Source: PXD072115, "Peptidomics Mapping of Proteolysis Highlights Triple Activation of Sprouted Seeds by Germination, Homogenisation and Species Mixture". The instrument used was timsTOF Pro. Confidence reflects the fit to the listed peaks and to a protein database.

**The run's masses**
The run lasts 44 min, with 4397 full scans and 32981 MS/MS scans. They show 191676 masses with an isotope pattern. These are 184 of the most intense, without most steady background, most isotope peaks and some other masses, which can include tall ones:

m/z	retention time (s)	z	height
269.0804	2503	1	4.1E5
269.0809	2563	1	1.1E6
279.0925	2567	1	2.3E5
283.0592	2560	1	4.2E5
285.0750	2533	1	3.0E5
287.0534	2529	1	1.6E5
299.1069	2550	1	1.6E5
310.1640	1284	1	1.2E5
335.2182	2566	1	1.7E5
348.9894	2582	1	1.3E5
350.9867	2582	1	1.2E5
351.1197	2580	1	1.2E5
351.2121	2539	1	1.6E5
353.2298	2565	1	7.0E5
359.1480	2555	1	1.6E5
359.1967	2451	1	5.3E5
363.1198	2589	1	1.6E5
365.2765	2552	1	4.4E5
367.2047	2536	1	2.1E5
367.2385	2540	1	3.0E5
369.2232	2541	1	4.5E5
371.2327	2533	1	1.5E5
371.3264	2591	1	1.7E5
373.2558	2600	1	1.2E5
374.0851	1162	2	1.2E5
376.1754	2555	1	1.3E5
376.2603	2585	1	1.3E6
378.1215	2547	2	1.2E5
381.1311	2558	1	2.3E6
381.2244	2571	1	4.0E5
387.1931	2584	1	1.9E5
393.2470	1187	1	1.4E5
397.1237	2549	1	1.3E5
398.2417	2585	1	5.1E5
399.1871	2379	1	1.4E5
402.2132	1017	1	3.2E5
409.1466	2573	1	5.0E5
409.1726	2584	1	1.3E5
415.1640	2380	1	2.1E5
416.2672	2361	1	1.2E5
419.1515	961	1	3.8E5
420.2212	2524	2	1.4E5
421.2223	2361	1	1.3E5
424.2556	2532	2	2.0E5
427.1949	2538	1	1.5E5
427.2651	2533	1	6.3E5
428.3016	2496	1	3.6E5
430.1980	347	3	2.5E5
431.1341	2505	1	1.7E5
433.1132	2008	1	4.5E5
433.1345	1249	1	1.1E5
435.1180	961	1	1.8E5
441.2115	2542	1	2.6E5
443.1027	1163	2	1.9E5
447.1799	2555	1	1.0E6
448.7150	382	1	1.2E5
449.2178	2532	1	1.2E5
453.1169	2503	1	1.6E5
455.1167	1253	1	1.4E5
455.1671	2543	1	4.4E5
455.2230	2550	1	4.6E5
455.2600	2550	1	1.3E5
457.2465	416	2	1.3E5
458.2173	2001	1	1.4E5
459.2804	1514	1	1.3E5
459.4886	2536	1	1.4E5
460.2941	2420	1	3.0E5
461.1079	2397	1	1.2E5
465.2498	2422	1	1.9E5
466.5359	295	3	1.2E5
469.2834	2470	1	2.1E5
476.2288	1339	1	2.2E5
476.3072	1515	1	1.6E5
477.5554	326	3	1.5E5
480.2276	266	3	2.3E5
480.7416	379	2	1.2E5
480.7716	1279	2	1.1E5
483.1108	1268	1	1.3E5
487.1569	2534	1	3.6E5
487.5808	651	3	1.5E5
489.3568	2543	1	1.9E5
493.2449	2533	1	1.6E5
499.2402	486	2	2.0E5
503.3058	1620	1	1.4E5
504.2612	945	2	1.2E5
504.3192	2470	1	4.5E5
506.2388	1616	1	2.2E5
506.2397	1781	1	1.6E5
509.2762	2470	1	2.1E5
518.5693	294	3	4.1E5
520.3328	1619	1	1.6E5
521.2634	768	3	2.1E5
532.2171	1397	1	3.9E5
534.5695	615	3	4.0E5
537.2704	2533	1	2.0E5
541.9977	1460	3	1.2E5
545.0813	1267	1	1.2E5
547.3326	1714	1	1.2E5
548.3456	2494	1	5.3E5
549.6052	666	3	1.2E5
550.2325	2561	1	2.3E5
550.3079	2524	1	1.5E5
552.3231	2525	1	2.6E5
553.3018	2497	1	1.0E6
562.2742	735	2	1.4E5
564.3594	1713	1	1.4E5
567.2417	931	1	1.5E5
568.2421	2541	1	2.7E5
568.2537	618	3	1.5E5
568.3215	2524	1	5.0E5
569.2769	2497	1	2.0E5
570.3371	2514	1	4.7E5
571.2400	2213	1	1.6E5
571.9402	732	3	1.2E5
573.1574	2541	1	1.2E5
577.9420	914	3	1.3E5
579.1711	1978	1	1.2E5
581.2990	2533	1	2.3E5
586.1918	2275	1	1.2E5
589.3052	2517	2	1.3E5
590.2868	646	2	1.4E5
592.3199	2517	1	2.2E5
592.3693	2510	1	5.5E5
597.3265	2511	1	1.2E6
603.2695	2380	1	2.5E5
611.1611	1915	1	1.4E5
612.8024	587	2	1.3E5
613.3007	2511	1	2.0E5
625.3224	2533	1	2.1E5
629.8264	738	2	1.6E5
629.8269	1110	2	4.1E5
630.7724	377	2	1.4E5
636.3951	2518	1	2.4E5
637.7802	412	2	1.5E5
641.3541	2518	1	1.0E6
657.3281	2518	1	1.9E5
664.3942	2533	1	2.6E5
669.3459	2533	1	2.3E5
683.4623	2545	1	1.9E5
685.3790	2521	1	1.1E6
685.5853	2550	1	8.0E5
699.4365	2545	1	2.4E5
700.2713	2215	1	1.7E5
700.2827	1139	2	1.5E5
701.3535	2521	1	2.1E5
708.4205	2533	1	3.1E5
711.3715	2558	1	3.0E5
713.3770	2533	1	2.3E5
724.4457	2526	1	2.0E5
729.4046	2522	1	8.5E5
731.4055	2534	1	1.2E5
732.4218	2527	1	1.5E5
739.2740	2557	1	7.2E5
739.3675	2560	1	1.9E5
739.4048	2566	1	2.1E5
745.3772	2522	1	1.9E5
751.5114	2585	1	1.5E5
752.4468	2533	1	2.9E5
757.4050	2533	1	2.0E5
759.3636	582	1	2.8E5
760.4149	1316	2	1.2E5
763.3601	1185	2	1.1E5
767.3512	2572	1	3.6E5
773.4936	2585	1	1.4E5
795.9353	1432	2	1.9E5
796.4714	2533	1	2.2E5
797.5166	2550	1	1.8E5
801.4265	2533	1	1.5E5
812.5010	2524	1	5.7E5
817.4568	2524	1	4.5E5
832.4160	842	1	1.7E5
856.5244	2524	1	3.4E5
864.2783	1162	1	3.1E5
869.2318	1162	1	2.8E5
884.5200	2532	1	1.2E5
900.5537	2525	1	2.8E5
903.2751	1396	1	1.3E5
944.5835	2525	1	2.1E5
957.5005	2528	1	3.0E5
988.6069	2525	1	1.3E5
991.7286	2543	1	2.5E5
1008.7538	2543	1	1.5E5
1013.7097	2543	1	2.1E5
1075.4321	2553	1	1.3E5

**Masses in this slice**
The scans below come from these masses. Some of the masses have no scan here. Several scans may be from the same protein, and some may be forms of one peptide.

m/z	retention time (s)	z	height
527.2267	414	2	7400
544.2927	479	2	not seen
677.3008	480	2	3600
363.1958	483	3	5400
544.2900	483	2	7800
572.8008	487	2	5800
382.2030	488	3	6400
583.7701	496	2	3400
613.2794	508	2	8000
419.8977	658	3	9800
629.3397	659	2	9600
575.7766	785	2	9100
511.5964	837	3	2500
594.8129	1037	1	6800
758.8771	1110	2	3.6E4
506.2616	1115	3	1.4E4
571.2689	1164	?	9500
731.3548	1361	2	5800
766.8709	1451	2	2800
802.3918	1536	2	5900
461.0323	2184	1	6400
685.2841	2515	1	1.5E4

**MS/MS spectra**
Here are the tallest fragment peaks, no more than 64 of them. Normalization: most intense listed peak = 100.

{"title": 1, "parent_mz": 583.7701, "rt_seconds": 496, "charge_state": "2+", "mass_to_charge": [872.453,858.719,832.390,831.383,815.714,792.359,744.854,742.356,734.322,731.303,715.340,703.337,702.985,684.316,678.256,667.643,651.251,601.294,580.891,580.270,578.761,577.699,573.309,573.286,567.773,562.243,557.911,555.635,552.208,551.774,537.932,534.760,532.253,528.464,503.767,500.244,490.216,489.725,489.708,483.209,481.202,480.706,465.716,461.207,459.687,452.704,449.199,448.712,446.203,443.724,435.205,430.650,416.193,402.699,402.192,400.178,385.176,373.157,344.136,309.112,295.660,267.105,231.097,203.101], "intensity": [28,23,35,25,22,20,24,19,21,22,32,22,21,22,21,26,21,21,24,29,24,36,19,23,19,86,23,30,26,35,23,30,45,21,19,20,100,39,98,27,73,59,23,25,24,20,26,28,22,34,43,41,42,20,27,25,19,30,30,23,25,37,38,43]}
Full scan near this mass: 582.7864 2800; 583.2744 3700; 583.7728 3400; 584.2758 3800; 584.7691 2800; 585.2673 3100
Best candidate: unidentified

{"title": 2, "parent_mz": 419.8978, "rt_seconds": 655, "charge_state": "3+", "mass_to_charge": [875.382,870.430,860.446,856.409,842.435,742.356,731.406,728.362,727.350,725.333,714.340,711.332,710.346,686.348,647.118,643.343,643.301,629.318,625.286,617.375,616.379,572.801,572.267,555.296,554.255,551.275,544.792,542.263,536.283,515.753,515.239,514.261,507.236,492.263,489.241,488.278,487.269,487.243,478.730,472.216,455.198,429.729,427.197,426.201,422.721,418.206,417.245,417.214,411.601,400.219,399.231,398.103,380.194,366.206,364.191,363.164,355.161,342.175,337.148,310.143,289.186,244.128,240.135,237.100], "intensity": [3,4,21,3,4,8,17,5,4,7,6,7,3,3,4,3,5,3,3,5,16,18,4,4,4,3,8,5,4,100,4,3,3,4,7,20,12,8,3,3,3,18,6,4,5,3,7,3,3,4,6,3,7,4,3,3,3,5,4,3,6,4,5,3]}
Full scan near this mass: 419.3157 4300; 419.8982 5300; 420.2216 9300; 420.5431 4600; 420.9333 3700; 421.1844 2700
Best candidate: IGNIEDKAQAAK
Match confidence: high
Protein: Late embryogenesis abundant protein 2 (O49817)
Labelled peaks:
y3+	289.186
y4+	417.245
y5+	488.278
y6+	616.379
y7+	731.406
y7++	366.206
y8+	860.446
y9++	487.269
y11++	572.801
y4-NH3+	400.219
y8-H2O+	842.435
b6-NH3+	625.286
internal AQAA	342.175

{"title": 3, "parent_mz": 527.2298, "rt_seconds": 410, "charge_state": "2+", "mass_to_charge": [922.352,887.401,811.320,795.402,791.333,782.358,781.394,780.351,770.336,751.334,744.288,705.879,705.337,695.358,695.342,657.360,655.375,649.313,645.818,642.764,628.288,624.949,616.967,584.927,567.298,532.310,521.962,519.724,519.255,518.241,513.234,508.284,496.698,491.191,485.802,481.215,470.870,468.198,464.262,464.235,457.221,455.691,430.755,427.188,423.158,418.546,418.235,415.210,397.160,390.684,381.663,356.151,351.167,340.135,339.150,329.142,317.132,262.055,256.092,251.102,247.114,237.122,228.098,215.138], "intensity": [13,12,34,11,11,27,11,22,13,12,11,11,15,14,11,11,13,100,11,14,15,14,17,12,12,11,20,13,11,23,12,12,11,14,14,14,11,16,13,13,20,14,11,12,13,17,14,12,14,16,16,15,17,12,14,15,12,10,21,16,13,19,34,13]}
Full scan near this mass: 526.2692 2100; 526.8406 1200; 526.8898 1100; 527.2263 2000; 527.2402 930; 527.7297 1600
Best candidate: GSEMGQSTKE
Match confidence: medium
Protein: Late embryogenesis abundant protein 2 (O49817), if the peptide is right
Labelled peaks:
y4+	464.235
y6+	649.313
y7+	780.351
y7++	390.684
b3-H2O+	256.092

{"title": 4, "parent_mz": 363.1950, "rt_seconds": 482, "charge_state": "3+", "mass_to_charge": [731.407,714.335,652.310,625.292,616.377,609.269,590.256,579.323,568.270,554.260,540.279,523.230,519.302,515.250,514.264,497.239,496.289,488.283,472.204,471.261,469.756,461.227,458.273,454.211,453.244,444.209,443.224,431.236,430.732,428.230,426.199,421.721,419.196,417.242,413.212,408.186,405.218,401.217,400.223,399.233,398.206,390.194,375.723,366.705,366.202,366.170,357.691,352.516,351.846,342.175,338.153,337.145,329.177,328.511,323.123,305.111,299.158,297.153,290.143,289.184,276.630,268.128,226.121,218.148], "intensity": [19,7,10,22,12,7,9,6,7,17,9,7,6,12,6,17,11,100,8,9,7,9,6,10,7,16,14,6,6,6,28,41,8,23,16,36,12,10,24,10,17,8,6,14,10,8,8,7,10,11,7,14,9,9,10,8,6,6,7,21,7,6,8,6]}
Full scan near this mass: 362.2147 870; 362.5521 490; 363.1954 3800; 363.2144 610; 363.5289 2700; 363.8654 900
Against scan 2, the neutral mass is about 170.11 Da lighter. Recurring here: that scan's y3+, y4+, y5+, y6+, y7+ and y7++.
Best candidate: NIEDKAQAAK
Match confidence: high
Protein: Late embryogenesis abundant protein 2 (O49817)
Labelled peaks:
y2+	218.148
y3+	289.184
y4+	417.242
y5+	488.283
y6+	616.377
y7+	731.407
y7++	366.202
y8++	430.732
b4+	472.204
y4-H2O+	399.233
y4-NH3+	400.223
y5-NH3+	471.261
y7-NH3++	357.691
y8-H2O++	421.721
a3+	329.177
a4+	444.209
internal AQAA	342.175
internal DKAQ	443.224
y8++ isotope	431.236

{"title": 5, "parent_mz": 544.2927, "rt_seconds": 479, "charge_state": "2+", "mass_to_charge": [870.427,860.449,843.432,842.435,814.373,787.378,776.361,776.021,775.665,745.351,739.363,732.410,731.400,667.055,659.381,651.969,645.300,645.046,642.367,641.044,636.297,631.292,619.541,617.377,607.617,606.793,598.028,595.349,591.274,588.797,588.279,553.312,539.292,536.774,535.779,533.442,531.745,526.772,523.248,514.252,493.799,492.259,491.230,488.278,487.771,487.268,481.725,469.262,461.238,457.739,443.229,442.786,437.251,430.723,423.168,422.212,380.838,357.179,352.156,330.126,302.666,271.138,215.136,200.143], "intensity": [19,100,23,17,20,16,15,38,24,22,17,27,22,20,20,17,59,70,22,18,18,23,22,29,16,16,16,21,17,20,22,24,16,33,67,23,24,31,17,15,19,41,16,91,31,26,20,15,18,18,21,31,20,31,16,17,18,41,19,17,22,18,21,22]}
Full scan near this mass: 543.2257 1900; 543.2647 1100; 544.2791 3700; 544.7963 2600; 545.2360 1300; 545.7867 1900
The same neutral mass as scan 4, at another charge and at about the same time. Recurring here: that scan's y5+, y7+ and y8++.
Best candidate: NIEDKAQAAK
Match confidence: high
Protein: Late embryogenesis abundant protein 2 (O49817)
Labelled peaks:
y5+	488.278
y7+	731.400
y8+	860.449
y8++	430.723
y9++	487.268
b3+	357.179
b8+	870.427
y8-H2O+	842.435
y8-NH3+	843.432
y8-NH3++	422.212
a2+	200.143
p-NH3++	535.779
internal AQA	271.138
y9++ isotope	487.771

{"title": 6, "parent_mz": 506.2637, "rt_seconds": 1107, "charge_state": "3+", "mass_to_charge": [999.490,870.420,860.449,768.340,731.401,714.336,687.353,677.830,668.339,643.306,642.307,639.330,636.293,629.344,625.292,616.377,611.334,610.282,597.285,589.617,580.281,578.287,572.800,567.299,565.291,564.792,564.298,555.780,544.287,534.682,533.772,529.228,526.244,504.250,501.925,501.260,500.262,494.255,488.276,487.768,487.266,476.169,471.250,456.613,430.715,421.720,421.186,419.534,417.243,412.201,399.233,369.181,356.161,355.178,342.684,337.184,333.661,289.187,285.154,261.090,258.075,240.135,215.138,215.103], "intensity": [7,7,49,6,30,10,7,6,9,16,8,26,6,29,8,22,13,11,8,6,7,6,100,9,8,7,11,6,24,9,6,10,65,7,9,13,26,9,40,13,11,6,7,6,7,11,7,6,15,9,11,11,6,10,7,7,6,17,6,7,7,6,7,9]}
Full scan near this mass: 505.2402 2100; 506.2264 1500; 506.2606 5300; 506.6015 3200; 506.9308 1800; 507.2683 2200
Relative to scan 2, this peptide measures about 259.10 Da heavier. The peaks in common include scan 2's y3+, y4+, y5+, y6+, y7+, y8+, y9++ and y11++.
Best candidate: QMIGNIEDKAQAAK
Match confidence: high
Protein: Late embryogenesis abundant protein 2 (O49817)
Labelled peaks:
y3+	289.187
y4+	417.243
y5+	488.276
y6+	616.377
y7+	731.401
y8+	860.449
y9++	487.266
y10++	544.287
y11++	572.800
y12++	629.344
y4-H2O+	399.233
y5-NH3+	471.250
y8-H2O++	421.720
b3-H2O+	355.178
b3-NH3+	356.161
b4-H2O+	412.201
b5-H2O+	526.244
b6-H2O+	639.330
p-H2O+++	500.262
internal IGN	285.154
y9++ isotope	487.768

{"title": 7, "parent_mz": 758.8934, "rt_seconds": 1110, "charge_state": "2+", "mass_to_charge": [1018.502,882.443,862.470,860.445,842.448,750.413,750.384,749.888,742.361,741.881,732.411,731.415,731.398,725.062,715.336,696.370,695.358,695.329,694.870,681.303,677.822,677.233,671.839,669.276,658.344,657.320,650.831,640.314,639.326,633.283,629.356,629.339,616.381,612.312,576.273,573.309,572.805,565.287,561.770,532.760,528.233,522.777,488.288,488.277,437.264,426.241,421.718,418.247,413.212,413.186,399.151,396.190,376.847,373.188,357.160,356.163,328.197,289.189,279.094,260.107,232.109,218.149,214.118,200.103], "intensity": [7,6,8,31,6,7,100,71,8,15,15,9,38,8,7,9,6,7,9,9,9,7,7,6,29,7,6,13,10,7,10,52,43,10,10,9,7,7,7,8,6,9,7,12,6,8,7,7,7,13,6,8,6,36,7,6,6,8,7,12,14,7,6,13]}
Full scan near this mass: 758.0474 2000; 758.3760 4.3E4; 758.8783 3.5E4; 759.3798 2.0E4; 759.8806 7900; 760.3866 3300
Same neutral mass as scan 6, at another charge and at about the same time. The peaks in common include that scan's y3+, y5+, y6+, y7+, y8+, y11++ and y12++.
Best candidate: QMIGNIEDKAQAAK
Match confidence: high
Protein: Late embryogenesis abundant protein 2 (O49817)
Labelled peaks:
y2+	218.149
y3+	289.189
y5+	488.288
y6+	616.381
y7+	731.398
y8+	860.445
y11++	572.805
y12++	629.339
y13++	694.870
b2+	260.107
b3+	373.188
y8-H2O+	842.448
y8-H2O++	421.718
b3-NH3+	356.163
b4-NH3+	413.186
b6-H2O+	639.326
b6-NH3+	640.314
a2+	232.109
p-H2O++	749.888
p-NH3++	750.384
internal AQ	200.103
internal KAQ	328.197
y11++ isotope	573.309

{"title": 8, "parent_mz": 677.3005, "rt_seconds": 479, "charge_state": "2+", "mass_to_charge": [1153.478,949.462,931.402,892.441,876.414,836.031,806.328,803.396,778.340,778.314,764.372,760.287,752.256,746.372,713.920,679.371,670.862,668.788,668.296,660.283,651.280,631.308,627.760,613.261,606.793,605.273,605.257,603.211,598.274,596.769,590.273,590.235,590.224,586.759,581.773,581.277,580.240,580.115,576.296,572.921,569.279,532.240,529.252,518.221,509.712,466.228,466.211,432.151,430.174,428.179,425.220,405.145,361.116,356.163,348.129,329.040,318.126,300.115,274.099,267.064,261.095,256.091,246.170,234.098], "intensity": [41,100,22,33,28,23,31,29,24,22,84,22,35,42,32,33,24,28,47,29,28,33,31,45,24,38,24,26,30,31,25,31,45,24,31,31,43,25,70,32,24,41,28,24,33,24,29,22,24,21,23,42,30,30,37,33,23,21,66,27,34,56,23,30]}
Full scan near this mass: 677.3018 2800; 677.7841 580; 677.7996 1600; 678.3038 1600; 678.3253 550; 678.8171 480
Best candidate: GSEMGQSTKETAQ
Match confidence: high
Protein: Late embryogenesis abundant protein 2 (O49817)
Labelled peaks:
y5+	576.296
y7+	764.372
y8+	892.441
y9+	949.462
y11++	605.273
b3+	274.099
b4+	405.145
b6+	590.224
b8+	778.314
b10++	518.221
y7-H2O+	746.372
y9-H2O++	466.228
y10-NH3++	532.240
y11-NH3++	596.769
b3-H2O+	256.091
b8-H2O+	760.287
b10-NH3++	509.712
p-H2O++	668.296
p-NH3++	668.788

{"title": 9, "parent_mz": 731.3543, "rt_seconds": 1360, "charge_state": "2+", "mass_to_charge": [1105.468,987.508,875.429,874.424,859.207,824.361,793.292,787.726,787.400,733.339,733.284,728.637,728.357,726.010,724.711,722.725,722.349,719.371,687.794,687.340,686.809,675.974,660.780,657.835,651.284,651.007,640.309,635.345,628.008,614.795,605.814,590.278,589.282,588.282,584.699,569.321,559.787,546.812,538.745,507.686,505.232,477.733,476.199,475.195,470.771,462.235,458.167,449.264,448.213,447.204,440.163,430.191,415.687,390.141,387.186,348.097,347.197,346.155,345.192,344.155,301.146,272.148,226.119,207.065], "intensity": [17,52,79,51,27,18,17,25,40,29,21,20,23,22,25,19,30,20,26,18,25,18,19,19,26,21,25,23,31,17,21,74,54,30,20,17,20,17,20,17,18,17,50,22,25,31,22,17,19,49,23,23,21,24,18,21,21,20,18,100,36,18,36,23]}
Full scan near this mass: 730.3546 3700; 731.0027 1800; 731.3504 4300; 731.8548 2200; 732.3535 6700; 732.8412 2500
Best candidate: TNQMIGNIEDKAQ
Match confidence: fairly high
Protein: Late embryogenesis abundant protein 2 (O49817)
Labelled peaks:
y5+	590.278
y8+	874.424
y9+	987.508
y10++	559.787
b3+	344.155
b4+	475.195
b5+	588.282
y11-H2O++	614.795
b4-NH3+	458.167
a4+	447.204
p-H2O++	722.349

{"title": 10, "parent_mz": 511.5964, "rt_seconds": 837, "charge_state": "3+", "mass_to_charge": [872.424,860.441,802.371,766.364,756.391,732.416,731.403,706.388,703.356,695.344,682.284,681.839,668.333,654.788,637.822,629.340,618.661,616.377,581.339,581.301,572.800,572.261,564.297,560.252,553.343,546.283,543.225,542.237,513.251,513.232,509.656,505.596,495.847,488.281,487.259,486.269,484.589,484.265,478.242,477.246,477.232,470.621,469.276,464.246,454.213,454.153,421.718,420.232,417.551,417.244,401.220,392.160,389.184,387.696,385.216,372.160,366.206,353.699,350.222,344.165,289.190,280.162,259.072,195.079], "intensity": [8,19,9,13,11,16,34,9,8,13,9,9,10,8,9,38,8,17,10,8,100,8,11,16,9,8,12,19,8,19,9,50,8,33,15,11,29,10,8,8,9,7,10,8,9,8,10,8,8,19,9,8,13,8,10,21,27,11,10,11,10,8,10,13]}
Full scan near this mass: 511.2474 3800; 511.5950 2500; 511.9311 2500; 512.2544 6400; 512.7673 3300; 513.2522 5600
Against scan 7, the neutral mass is about 16.00 Da heavier. Recurring here: that scan's y3+, y5+, y6+, y7+, y8+, y11++ and y12++. Shifted by that mass: scan 7's b3+ to 389.184.
Best candidate: QM[Oxidation]IGNIEDKAQAAK
Match confidence: high
Protein: Late embryogenesis abundant protein 2 (O49817)
Labelled peaks:
y3+	289.190
y4+	417.244
y5+	488.281
y6+	616.377
y7+	731.403
y7++	366.206
y8+	860.441
y11++	572.800
y12++	629.340
b3+	389.184
b5+	560.252
b7+	802.371
y8-H2O++	421.718
b2-NH3+	259.072
b3-NH3+	372.160
b5-H2O+	542.237
b5-NH3+	543.225
p-H2O+++	505.596

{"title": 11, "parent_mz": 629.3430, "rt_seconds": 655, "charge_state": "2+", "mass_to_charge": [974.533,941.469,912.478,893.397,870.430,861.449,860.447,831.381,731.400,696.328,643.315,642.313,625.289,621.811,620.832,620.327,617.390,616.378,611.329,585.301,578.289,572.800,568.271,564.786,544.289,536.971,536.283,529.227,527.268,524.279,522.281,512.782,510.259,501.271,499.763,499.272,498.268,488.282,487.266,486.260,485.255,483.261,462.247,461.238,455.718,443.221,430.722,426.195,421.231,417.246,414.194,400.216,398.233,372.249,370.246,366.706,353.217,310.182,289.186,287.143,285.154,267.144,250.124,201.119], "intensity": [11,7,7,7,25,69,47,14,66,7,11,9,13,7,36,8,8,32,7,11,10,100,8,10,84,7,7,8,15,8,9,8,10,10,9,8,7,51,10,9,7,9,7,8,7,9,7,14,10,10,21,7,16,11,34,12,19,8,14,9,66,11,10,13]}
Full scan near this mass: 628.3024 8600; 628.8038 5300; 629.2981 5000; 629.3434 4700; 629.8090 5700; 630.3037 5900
The same neutral mass as scan 2, in a different charge state and at about the same time. Shared peaks include that scan's y3+, y4+, y5+, y6+, y7+, y8+, y9++ and y11++.
Best candidate: IGNIEDKAQAAK
Match confidence: high
Protein: Late embryogenesis abundant protein 2 (O49817)
Labelled peaks:
y3+	289.186
y4+	417.246
y5+	488.282
y6+	616.378
y7+	731.400
y8+	860.447
y8++	430.722
y9++	487.266
y10++	544.289
y11++	572.800
b3+	285.154
b4+	398.233
b6+	642.313
b8++	421.231
b9++	485.255
y2-NH3+	201.119
y4-NH3+	400.216
b3-H2O+	267.144
b5-NH3+	510.259
b6-NH3+	625.289
a4+	370.246
p-H2O++	620.327
p-NH3++	620.832
internal DKAQ	443.221

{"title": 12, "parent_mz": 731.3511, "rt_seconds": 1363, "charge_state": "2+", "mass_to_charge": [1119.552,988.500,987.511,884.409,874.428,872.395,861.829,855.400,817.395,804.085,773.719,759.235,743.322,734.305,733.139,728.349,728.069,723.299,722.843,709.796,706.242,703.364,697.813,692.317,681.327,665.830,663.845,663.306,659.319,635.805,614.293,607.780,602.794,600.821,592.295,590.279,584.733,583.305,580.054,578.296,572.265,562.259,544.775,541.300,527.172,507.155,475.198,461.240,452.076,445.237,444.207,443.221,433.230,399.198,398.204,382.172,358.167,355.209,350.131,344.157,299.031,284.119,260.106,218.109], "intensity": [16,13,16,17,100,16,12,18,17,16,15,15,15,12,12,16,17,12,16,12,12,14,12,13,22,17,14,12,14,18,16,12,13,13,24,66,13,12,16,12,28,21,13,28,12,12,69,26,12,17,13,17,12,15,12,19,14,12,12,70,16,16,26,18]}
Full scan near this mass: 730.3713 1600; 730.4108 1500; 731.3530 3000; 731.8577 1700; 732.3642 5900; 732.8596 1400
Same precursor as scan 9 and at about the same time. Shared peaks include scan 9's b3+, b4+, y5+, y8+ and y9+.
Best candidate: TNQMIGNIEDKAQ
Match confidence: high
Protein: Late embryogenesis abundant protein 2 (O49817)
Labelled peaks:
y4+	461.240
y5+	590.279
y6+	703.364
y8+	874.428
y9+	987.511
b3+	344.157
b4+	475.198
y4-H2O+	443.221
y4-NH3+	444.207
y5-H2O+	572.265
b8-NH3+	855.400
b11-NH3++	614.293
p-NH3++	722.843
internal QM	260.106

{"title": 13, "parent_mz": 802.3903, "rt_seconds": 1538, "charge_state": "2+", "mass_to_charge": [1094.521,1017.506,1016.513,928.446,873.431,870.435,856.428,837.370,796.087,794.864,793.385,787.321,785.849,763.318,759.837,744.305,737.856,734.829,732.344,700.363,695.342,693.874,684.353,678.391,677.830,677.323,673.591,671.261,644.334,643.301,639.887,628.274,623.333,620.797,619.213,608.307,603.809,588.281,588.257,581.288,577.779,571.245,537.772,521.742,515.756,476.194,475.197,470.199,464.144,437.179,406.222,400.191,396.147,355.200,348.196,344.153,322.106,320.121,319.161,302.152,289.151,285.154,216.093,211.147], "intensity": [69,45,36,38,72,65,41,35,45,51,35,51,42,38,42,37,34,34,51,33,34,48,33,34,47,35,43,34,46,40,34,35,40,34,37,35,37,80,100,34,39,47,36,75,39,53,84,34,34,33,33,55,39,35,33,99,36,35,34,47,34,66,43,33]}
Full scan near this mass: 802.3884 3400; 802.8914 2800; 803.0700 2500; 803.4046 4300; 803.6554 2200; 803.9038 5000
Relative to scan 9, this peptide measures about 142.07 Da heavier. Recurring here: that scan's b3+, b4+ and b5+. Moved by the same mass: scan 9's y5+ to 732.344 (y7+ here), y8+ to 1016.513 (y10+ here).
Best candidate: TNQMIGNIEDKAQAA
Match confidence: medium
Protein: Late embryogenesis abundant protein 2 (O49817), if the peptide is right
Labelled peaks:
y3+	289.151
y7+	732.344
y10+	1016.513
b3+	344.153
b4+	475.197
b5+	588.281
b5-NH3+	571.245
b6-NH3+	628.274
p-H2O++	793.385

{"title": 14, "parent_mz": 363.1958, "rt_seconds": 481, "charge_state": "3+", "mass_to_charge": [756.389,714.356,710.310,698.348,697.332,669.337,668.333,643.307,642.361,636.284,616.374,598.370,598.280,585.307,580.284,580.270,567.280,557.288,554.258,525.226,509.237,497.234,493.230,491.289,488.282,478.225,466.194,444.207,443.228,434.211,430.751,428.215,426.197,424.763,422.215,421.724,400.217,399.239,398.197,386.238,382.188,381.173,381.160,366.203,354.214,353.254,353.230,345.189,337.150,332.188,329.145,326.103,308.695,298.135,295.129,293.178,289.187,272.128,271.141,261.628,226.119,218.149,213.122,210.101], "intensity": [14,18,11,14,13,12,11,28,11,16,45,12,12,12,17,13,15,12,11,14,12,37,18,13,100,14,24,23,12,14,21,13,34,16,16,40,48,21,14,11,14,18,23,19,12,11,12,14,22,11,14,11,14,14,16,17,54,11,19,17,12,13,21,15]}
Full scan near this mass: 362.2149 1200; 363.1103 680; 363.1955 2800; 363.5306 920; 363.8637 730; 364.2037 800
The same precursor as scan 4 and at about the same time. The peaks in common include scan 4's y2+, y3+, y5+, y6+ and y7++.
Best candidate: NIEDKAQAAK
Match confidence: high
Protein: Late embryogenesis abundant protein 2 (O49817)
Labelled peaks:
y2+	218.149
y3+	289.187
y5+	488.282
y6+	616.374
y6++	308.695
y7++	366.203
y4-NH3+	400.217
y8-H2O++	421.724
y8-NH3++	422.215
internal AQA	271.141
internal EDKA	444.207

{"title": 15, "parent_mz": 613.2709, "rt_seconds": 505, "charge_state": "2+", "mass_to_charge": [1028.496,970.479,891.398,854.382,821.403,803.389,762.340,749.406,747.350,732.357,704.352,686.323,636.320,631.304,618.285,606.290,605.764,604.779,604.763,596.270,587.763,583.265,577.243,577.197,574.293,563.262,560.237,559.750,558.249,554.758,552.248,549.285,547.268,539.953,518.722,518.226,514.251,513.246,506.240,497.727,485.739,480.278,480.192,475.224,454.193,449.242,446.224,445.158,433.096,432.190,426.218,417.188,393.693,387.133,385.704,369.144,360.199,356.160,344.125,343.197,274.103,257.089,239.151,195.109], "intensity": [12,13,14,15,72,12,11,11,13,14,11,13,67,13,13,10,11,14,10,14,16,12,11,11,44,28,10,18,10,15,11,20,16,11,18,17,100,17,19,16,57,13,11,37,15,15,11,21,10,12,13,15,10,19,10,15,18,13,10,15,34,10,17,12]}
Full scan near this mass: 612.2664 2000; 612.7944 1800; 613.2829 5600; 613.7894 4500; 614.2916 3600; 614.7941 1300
Compared with scan 8, this peptide measures about 128.06 Da lighter. Recurring here: scan 8's b3+ and b10++. Moved by the same mass: that scan's y7+ to 636.320 (y6+ here), y9+ to 821.403 (y8+ here).
Best candidate: GSEMGQSTKETA
Match confidence: fairly high
Protein: Late embryogenesis abundant protein 2 (O49817)
Labelled peaks:
y5+	549.285
y6+	636.320
y8+	821.403
b3+	274.103
b10++	518.226
y7-NH3+	747.350
y8-H2O+	803.389
b4-H2O+	387.133
b11-H2O++	559.750
b11-NH3++	560.237
p-NH3++	604.763
internal STKE	446.224

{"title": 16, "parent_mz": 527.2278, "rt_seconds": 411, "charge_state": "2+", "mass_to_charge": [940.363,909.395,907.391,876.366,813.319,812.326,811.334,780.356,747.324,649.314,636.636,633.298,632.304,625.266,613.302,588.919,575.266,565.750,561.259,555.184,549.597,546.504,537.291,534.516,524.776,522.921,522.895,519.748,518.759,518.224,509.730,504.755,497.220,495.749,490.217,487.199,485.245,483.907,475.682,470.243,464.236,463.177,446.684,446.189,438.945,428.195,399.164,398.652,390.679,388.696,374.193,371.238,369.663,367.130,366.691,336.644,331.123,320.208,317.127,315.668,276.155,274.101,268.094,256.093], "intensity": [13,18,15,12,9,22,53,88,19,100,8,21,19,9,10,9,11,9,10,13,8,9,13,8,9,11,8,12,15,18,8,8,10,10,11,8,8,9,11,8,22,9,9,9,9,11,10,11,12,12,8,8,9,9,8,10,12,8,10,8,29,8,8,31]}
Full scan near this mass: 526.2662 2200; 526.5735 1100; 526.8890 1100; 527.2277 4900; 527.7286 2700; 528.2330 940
Against scan 15, this peptide measures about 172.09 Da lighter. Shared peaks include that scan's b3+. Shifted by that mass: that scan's y6+ to 464.236 (y4+ here), y8+ to 649.314 (y6+ here).
Best candidate: GSEMGQSTKE
Match confidence: high
Protein: Late embryogenesis abundant protein 2 (O49817)
Labelled peaks:
y2+	276.155
y4+	464.236
y6+	649.314
y7+	780.356
y7++	390.679
y8+	909.395
b3+	274.101
y5-NH3+	575.266
y8-H2O++	446.189
y8-NH3++	446.684
b3-H2O+	256.093
p-H2O++	518.224
internal MGQ	317.127

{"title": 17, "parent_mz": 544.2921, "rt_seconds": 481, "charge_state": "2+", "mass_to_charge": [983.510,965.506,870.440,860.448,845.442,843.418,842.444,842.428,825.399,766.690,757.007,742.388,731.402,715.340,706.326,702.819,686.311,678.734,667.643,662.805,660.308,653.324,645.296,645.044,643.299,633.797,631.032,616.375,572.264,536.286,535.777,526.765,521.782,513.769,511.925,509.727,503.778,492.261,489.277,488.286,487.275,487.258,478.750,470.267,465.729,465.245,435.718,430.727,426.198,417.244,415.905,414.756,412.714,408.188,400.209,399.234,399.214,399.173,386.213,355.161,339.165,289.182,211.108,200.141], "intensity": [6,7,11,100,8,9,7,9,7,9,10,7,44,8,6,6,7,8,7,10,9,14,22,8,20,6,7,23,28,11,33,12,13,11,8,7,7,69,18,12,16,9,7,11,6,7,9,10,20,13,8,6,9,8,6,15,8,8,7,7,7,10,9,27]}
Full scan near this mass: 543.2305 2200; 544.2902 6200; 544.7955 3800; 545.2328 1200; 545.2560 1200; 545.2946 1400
Same precursor as scan 5 and at about the same time. The peaks in common include scan 5's b8+, y5+, y7+, y8+, y8++ and y9++.
Best candidate: NIEDKAQAAK
Match confidence: high
Protein: Late embryogenesis abundant protein 2 (O49817)
Labelled peaks:
y3+	289.182
y4+	417.244
y5+	488.286
y6+	616.375
y7+	731.402
y8+	860.448
y8++	430.727
y9++	487.275
b8+	870.440
b8++	435.718
y4-H2O+	399.234
y8-H2O+	842.444
y8-NH3+	843.418
y9-NH3++	478.750
b2-NH3+	211.108
b3-H2O+	339.165
b6-H2O+	653.324
a2+	200.141
p-NH3++	535.777

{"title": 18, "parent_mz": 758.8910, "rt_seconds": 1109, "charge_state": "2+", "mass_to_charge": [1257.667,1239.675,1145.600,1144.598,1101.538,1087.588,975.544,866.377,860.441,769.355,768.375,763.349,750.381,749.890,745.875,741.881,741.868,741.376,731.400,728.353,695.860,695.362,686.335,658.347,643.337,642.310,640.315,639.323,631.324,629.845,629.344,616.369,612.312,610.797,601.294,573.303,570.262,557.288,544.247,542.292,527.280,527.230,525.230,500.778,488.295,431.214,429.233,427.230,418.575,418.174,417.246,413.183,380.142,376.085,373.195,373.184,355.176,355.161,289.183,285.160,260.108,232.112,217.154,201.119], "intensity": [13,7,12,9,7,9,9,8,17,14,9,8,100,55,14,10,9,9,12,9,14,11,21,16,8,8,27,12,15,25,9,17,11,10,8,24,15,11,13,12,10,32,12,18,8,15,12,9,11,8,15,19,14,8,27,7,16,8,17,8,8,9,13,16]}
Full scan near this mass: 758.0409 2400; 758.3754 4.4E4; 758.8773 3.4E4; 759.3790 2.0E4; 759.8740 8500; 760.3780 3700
Same neutral mass as scan 6, at another charge and at about the same time. Recurring here: scan 6's y3+, y4+, y6+, y7+, y8+ and y12++.
Best candidate: QMIGNIEDKAQAAK
Match confidence: high
Protein: Late embryogenesis abundant protein 2 (O49817)
Labelled peaks:
y3+	289.183
y4+	417.246
y6+	616.369
y7+	731.400
y8+	860.441
y10+	1087.588
y11+	1144.598
y12+	1257.667
y12++	629.344
b2+	260.108
b3+	373.195
b5+	544.247
y2-NH3+	201.119
y12-H2O+	1239.675
b3-H2O+	355.176
b4-NH3+	413.183
b5-NH3+	527.230
b6-H2O+	639.323
b6-NH3+	640.315
b7-H2O+	768.375
b7-NH3+	769.355
a2+	232.112
p-H2O++	749.890
p-NH3++	750.381
y11+ isotope	1145.600

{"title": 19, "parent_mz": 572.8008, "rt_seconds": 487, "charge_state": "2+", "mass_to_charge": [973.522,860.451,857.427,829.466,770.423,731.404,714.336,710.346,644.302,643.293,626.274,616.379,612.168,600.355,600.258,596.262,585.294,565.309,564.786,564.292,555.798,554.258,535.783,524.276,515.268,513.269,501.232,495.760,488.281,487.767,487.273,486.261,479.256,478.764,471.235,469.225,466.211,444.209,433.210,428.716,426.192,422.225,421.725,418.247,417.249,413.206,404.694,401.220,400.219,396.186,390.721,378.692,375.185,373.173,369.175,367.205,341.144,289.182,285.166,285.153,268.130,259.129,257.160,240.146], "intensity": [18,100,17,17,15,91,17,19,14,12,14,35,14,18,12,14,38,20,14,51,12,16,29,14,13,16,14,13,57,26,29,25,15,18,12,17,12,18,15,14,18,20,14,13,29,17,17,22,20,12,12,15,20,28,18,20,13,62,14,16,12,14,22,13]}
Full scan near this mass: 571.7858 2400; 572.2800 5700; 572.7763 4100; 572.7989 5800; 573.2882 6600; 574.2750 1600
Compared with scan 5, this peptide measures about 57.02 Da heavier. The peaks in common include that scan's y5+, y7+, y8+ and y9++.
Best candidate: GNIEDKAQAAK
Match confidence: high
Protein: Late embryogenesis abundant protein 2 (O49817)
Labelled peaks:
y3+	289.182
y4+	417.249
y5+	488.281
y6+	616.379
y7+	731.404
y8+	860.451
y9+	973.522
y9++	487.273
b3+	285.153
b8++	428.716
y4-NH3+	400.219
y8-H2O++	421.725
y9-NH3++	478.764
y10-NH3++	535.783
b3-NH3+	268.130
b4-H2O+	396.186
b7-H2O+	710.346
a3+	257.160
p-NH3++	564.292
internal EDK	373.173
internal EDKA	444.209

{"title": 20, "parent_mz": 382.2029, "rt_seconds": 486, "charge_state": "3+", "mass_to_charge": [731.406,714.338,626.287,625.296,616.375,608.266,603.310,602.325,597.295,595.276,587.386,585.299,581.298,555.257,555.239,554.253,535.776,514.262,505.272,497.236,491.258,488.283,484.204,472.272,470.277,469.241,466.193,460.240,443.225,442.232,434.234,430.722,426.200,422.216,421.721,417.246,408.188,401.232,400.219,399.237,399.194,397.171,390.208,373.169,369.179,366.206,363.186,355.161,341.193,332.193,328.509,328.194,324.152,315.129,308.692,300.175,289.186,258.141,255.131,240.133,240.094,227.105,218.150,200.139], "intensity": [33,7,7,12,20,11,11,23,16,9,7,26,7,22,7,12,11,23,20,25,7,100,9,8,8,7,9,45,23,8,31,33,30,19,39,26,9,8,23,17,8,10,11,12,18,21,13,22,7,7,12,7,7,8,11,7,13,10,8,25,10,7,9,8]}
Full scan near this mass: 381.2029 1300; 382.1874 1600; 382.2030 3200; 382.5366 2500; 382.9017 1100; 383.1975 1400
The same neutral mass as scan 19, in a different charge state and at about the same time. Recurring here: scan 19's y3+, y4+, y5+, y6+ and y7+.
Best candidate: GNIEDKAQAAK
Match confidence: high
Protein: Late embryogenesis abundant protein 2 (O49817)
Labelled peaks:
y2+	218.150
y3+	289.186
y4+	417.246
y5+	488.283
y6+	616.375
y6++	308.692
y7+	731.406
y7++	366.206
y8++	430.722
y2-H2O+	200.139
y4-H2O+	399.237
y4-NH3+	400.219
y6-NH3++	300.175
y8-H2O++	421.721
y8-NH3++	422.216
y10-NH3++	535.776
b4-NH3+	397.171
internal EDK-H2O	355.161
internal EDK	373.169
internal DKAQ	443.225

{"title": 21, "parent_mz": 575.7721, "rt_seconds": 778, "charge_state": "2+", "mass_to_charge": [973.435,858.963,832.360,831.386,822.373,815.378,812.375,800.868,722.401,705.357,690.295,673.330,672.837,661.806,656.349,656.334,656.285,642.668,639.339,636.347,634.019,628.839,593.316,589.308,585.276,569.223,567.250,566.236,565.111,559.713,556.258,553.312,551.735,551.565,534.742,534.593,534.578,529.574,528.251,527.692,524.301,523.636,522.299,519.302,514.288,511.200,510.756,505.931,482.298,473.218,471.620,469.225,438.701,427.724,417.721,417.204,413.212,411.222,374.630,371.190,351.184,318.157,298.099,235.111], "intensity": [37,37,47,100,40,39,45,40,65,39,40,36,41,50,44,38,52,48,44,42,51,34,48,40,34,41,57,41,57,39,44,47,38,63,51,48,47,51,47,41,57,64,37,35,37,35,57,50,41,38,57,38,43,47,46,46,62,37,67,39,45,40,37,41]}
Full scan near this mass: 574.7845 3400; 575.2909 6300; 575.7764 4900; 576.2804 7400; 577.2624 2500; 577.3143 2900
Best candidate: TEEKTNQMIG
Match confidence: very low
Protein: Late embryogenesis abundant protein 2 (O49817), if the peptide is right
Labelled peaks:
b7+	831.386
p-NH3++	567.250

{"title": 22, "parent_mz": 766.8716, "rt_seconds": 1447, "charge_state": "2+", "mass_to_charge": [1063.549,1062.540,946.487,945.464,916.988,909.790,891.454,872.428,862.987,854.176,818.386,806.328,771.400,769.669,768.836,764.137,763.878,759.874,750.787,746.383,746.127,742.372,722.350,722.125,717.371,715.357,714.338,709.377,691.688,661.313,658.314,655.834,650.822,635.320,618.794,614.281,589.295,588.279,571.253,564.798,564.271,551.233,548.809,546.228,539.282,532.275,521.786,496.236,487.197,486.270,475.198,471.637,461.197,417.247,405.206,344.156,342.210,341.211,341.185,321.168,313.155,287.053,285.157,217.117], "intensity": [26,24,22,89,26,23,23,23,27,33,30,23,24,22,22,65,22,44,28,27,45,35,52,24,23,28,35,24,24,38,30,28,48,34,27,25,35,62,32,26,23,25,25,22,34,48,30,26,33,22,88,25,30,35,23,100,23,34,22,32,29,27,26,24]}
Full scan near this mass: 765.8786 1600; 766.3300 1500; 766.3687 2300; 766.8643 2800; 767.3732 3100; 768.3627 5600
Compared with scan 9, the neutral mass is about 71.03 Da heavier. The peaks in common include that scan's b3+, b4+ and b5+. Moved by the same mass: scan 9's y5+ to 661.313 (y6+ here), y8+ to 945.464 (y9+ here).
Best candidate: TNQMIGNIEDKAQA
Match confidence: high
Protein: Late embryogenesis abundant protein 2 (O49817)
Labelled peaks:
y4+	417.247
y5+	532.275
y6+	661.313
y9+	945.464
b3+	344.156
b4+	475.198
b5+	588.279
b8+	872.428
b12++	658.314
b13++	722.350
y12-NH3++	650.822
b5-NH3+	571.253
b11-NH3++	614.281
internal IGN	285.157

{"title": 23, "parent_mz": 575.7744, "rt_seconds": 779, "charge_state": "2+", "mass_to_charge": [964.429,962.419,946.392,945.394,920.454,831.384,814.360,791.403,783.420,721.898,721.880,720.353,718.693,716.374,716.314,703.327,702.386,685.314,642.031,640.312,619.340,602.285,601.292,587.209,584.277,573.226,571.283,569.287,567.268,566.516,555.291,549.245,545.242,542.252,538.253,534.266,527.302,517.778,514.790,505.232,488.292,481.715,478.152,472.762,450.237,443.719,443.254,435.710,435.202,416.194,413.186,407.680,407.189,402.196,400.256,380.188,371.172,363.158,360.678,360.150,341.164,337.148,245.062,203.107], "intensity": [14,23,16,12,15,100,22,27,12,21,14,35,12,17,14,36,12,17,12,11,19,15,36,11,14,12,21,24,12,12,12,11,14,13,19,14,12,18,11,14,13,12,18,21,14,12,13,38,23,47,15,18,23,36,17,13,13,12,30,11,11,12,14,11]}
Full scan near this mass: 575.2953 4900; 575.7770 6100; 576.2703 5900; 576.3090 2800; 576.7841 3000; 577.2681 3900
Best candidate: TEEKTNQMIG
Match confidence: high
Protein: Late embryogenesis abundant protein 2 (O49817)
Labelled peaks:
y7+	791.403
y8+	920.454
b6+	703.327
b7+	831.384
b7++	416.194
b8+	962.419
b8++	481.715
b9++	538.253
y5-NH3+	545.242
b6-H2O+	685.314
b7-NH3+	814.360
b7-H2O++	407.189
b7-NH3++	407.680
b8-NH3+	945.394
p-NH3++	567.268

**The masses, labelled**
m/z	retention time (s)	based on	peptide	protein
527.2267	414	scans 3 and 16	GSEMGQSTKE	Late embryogenesis abundant protein 2 (O49817)
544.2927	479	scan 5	NIEDKAQAAK	Late embryogenesis abundant protein 2 (O49817)
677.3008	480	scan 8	GSEMGQSTKETAQ	Late embryogenesis abundant protein 2 (O49817)
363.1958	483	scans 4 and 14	NIEDKAQAAK	Late embryogenesis abundant protein 2 (O49817)
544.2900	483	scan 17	NIEDKAQAAK	Late embryogenesis abundant protein 2 (O49817)
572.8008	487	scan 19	GNIEDKAQAAK	Late embryogenesis abundant protein 2 (O49817)
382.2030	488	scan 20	GNIEDKAQAAK	Late embryogenesis abundant protein 2 (O49817)
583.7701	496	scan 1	not assigned	-
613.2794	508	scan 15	GSEMGQSTKETA	Late embryogenesis abundant protein 2 (O49817)
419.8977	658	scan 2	IGNIEDKAQAAK	Late embryogenesis abundant protein 2 (O49817)
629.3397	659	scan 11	IGNIEDKAQAAK	Late embryogenesis abundant protein 2 (O49817)
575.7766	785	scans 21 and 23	TEEKTNQMIG	Late embryogenesis abundant protein 2 (O49817)
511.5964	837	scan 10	QM[Oxidation]IGNIEDKAQAAK	Late embryogenesis abundant protein 2 (O49817)
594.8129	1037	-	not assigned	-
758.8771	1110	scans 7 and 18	QMIGNIEDKAQAAK	Late embryogenesis abundant protein 2 (O49817)
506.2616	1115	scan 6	QMIGNIEDKAQAAK	Late embryogenesis abundant protein 2 (O49817)
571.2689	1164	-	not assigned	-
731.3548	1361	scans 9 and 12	TNQMIGNIEDKAQ	Late embryogenesis abundant protein 2 (O49817)
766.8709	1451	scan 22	TNQMIGNIEDKAQA	Late embryogenesis abundant protein 2 (O49817)
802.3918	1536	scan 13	TNQMIGNIEDKAQAA (uncertain)	Late embryogenesis abundant protein 2 (O49817), if the peptide is right
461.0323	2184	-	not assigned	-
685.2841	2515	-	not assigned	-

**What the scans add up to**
- Scans 2, 4, 5, 6, 7, 8, 9, 10, 11, 12, 14, 15, 16, 17, 18, 19, 20, 22 and 23: 10 peptides of Late embryogenesis abundant protein 2 (O49817). These scans cover residues 17-36 and 94-106 of its 155 residues. Scans 3, 13 and 21 may belong here too.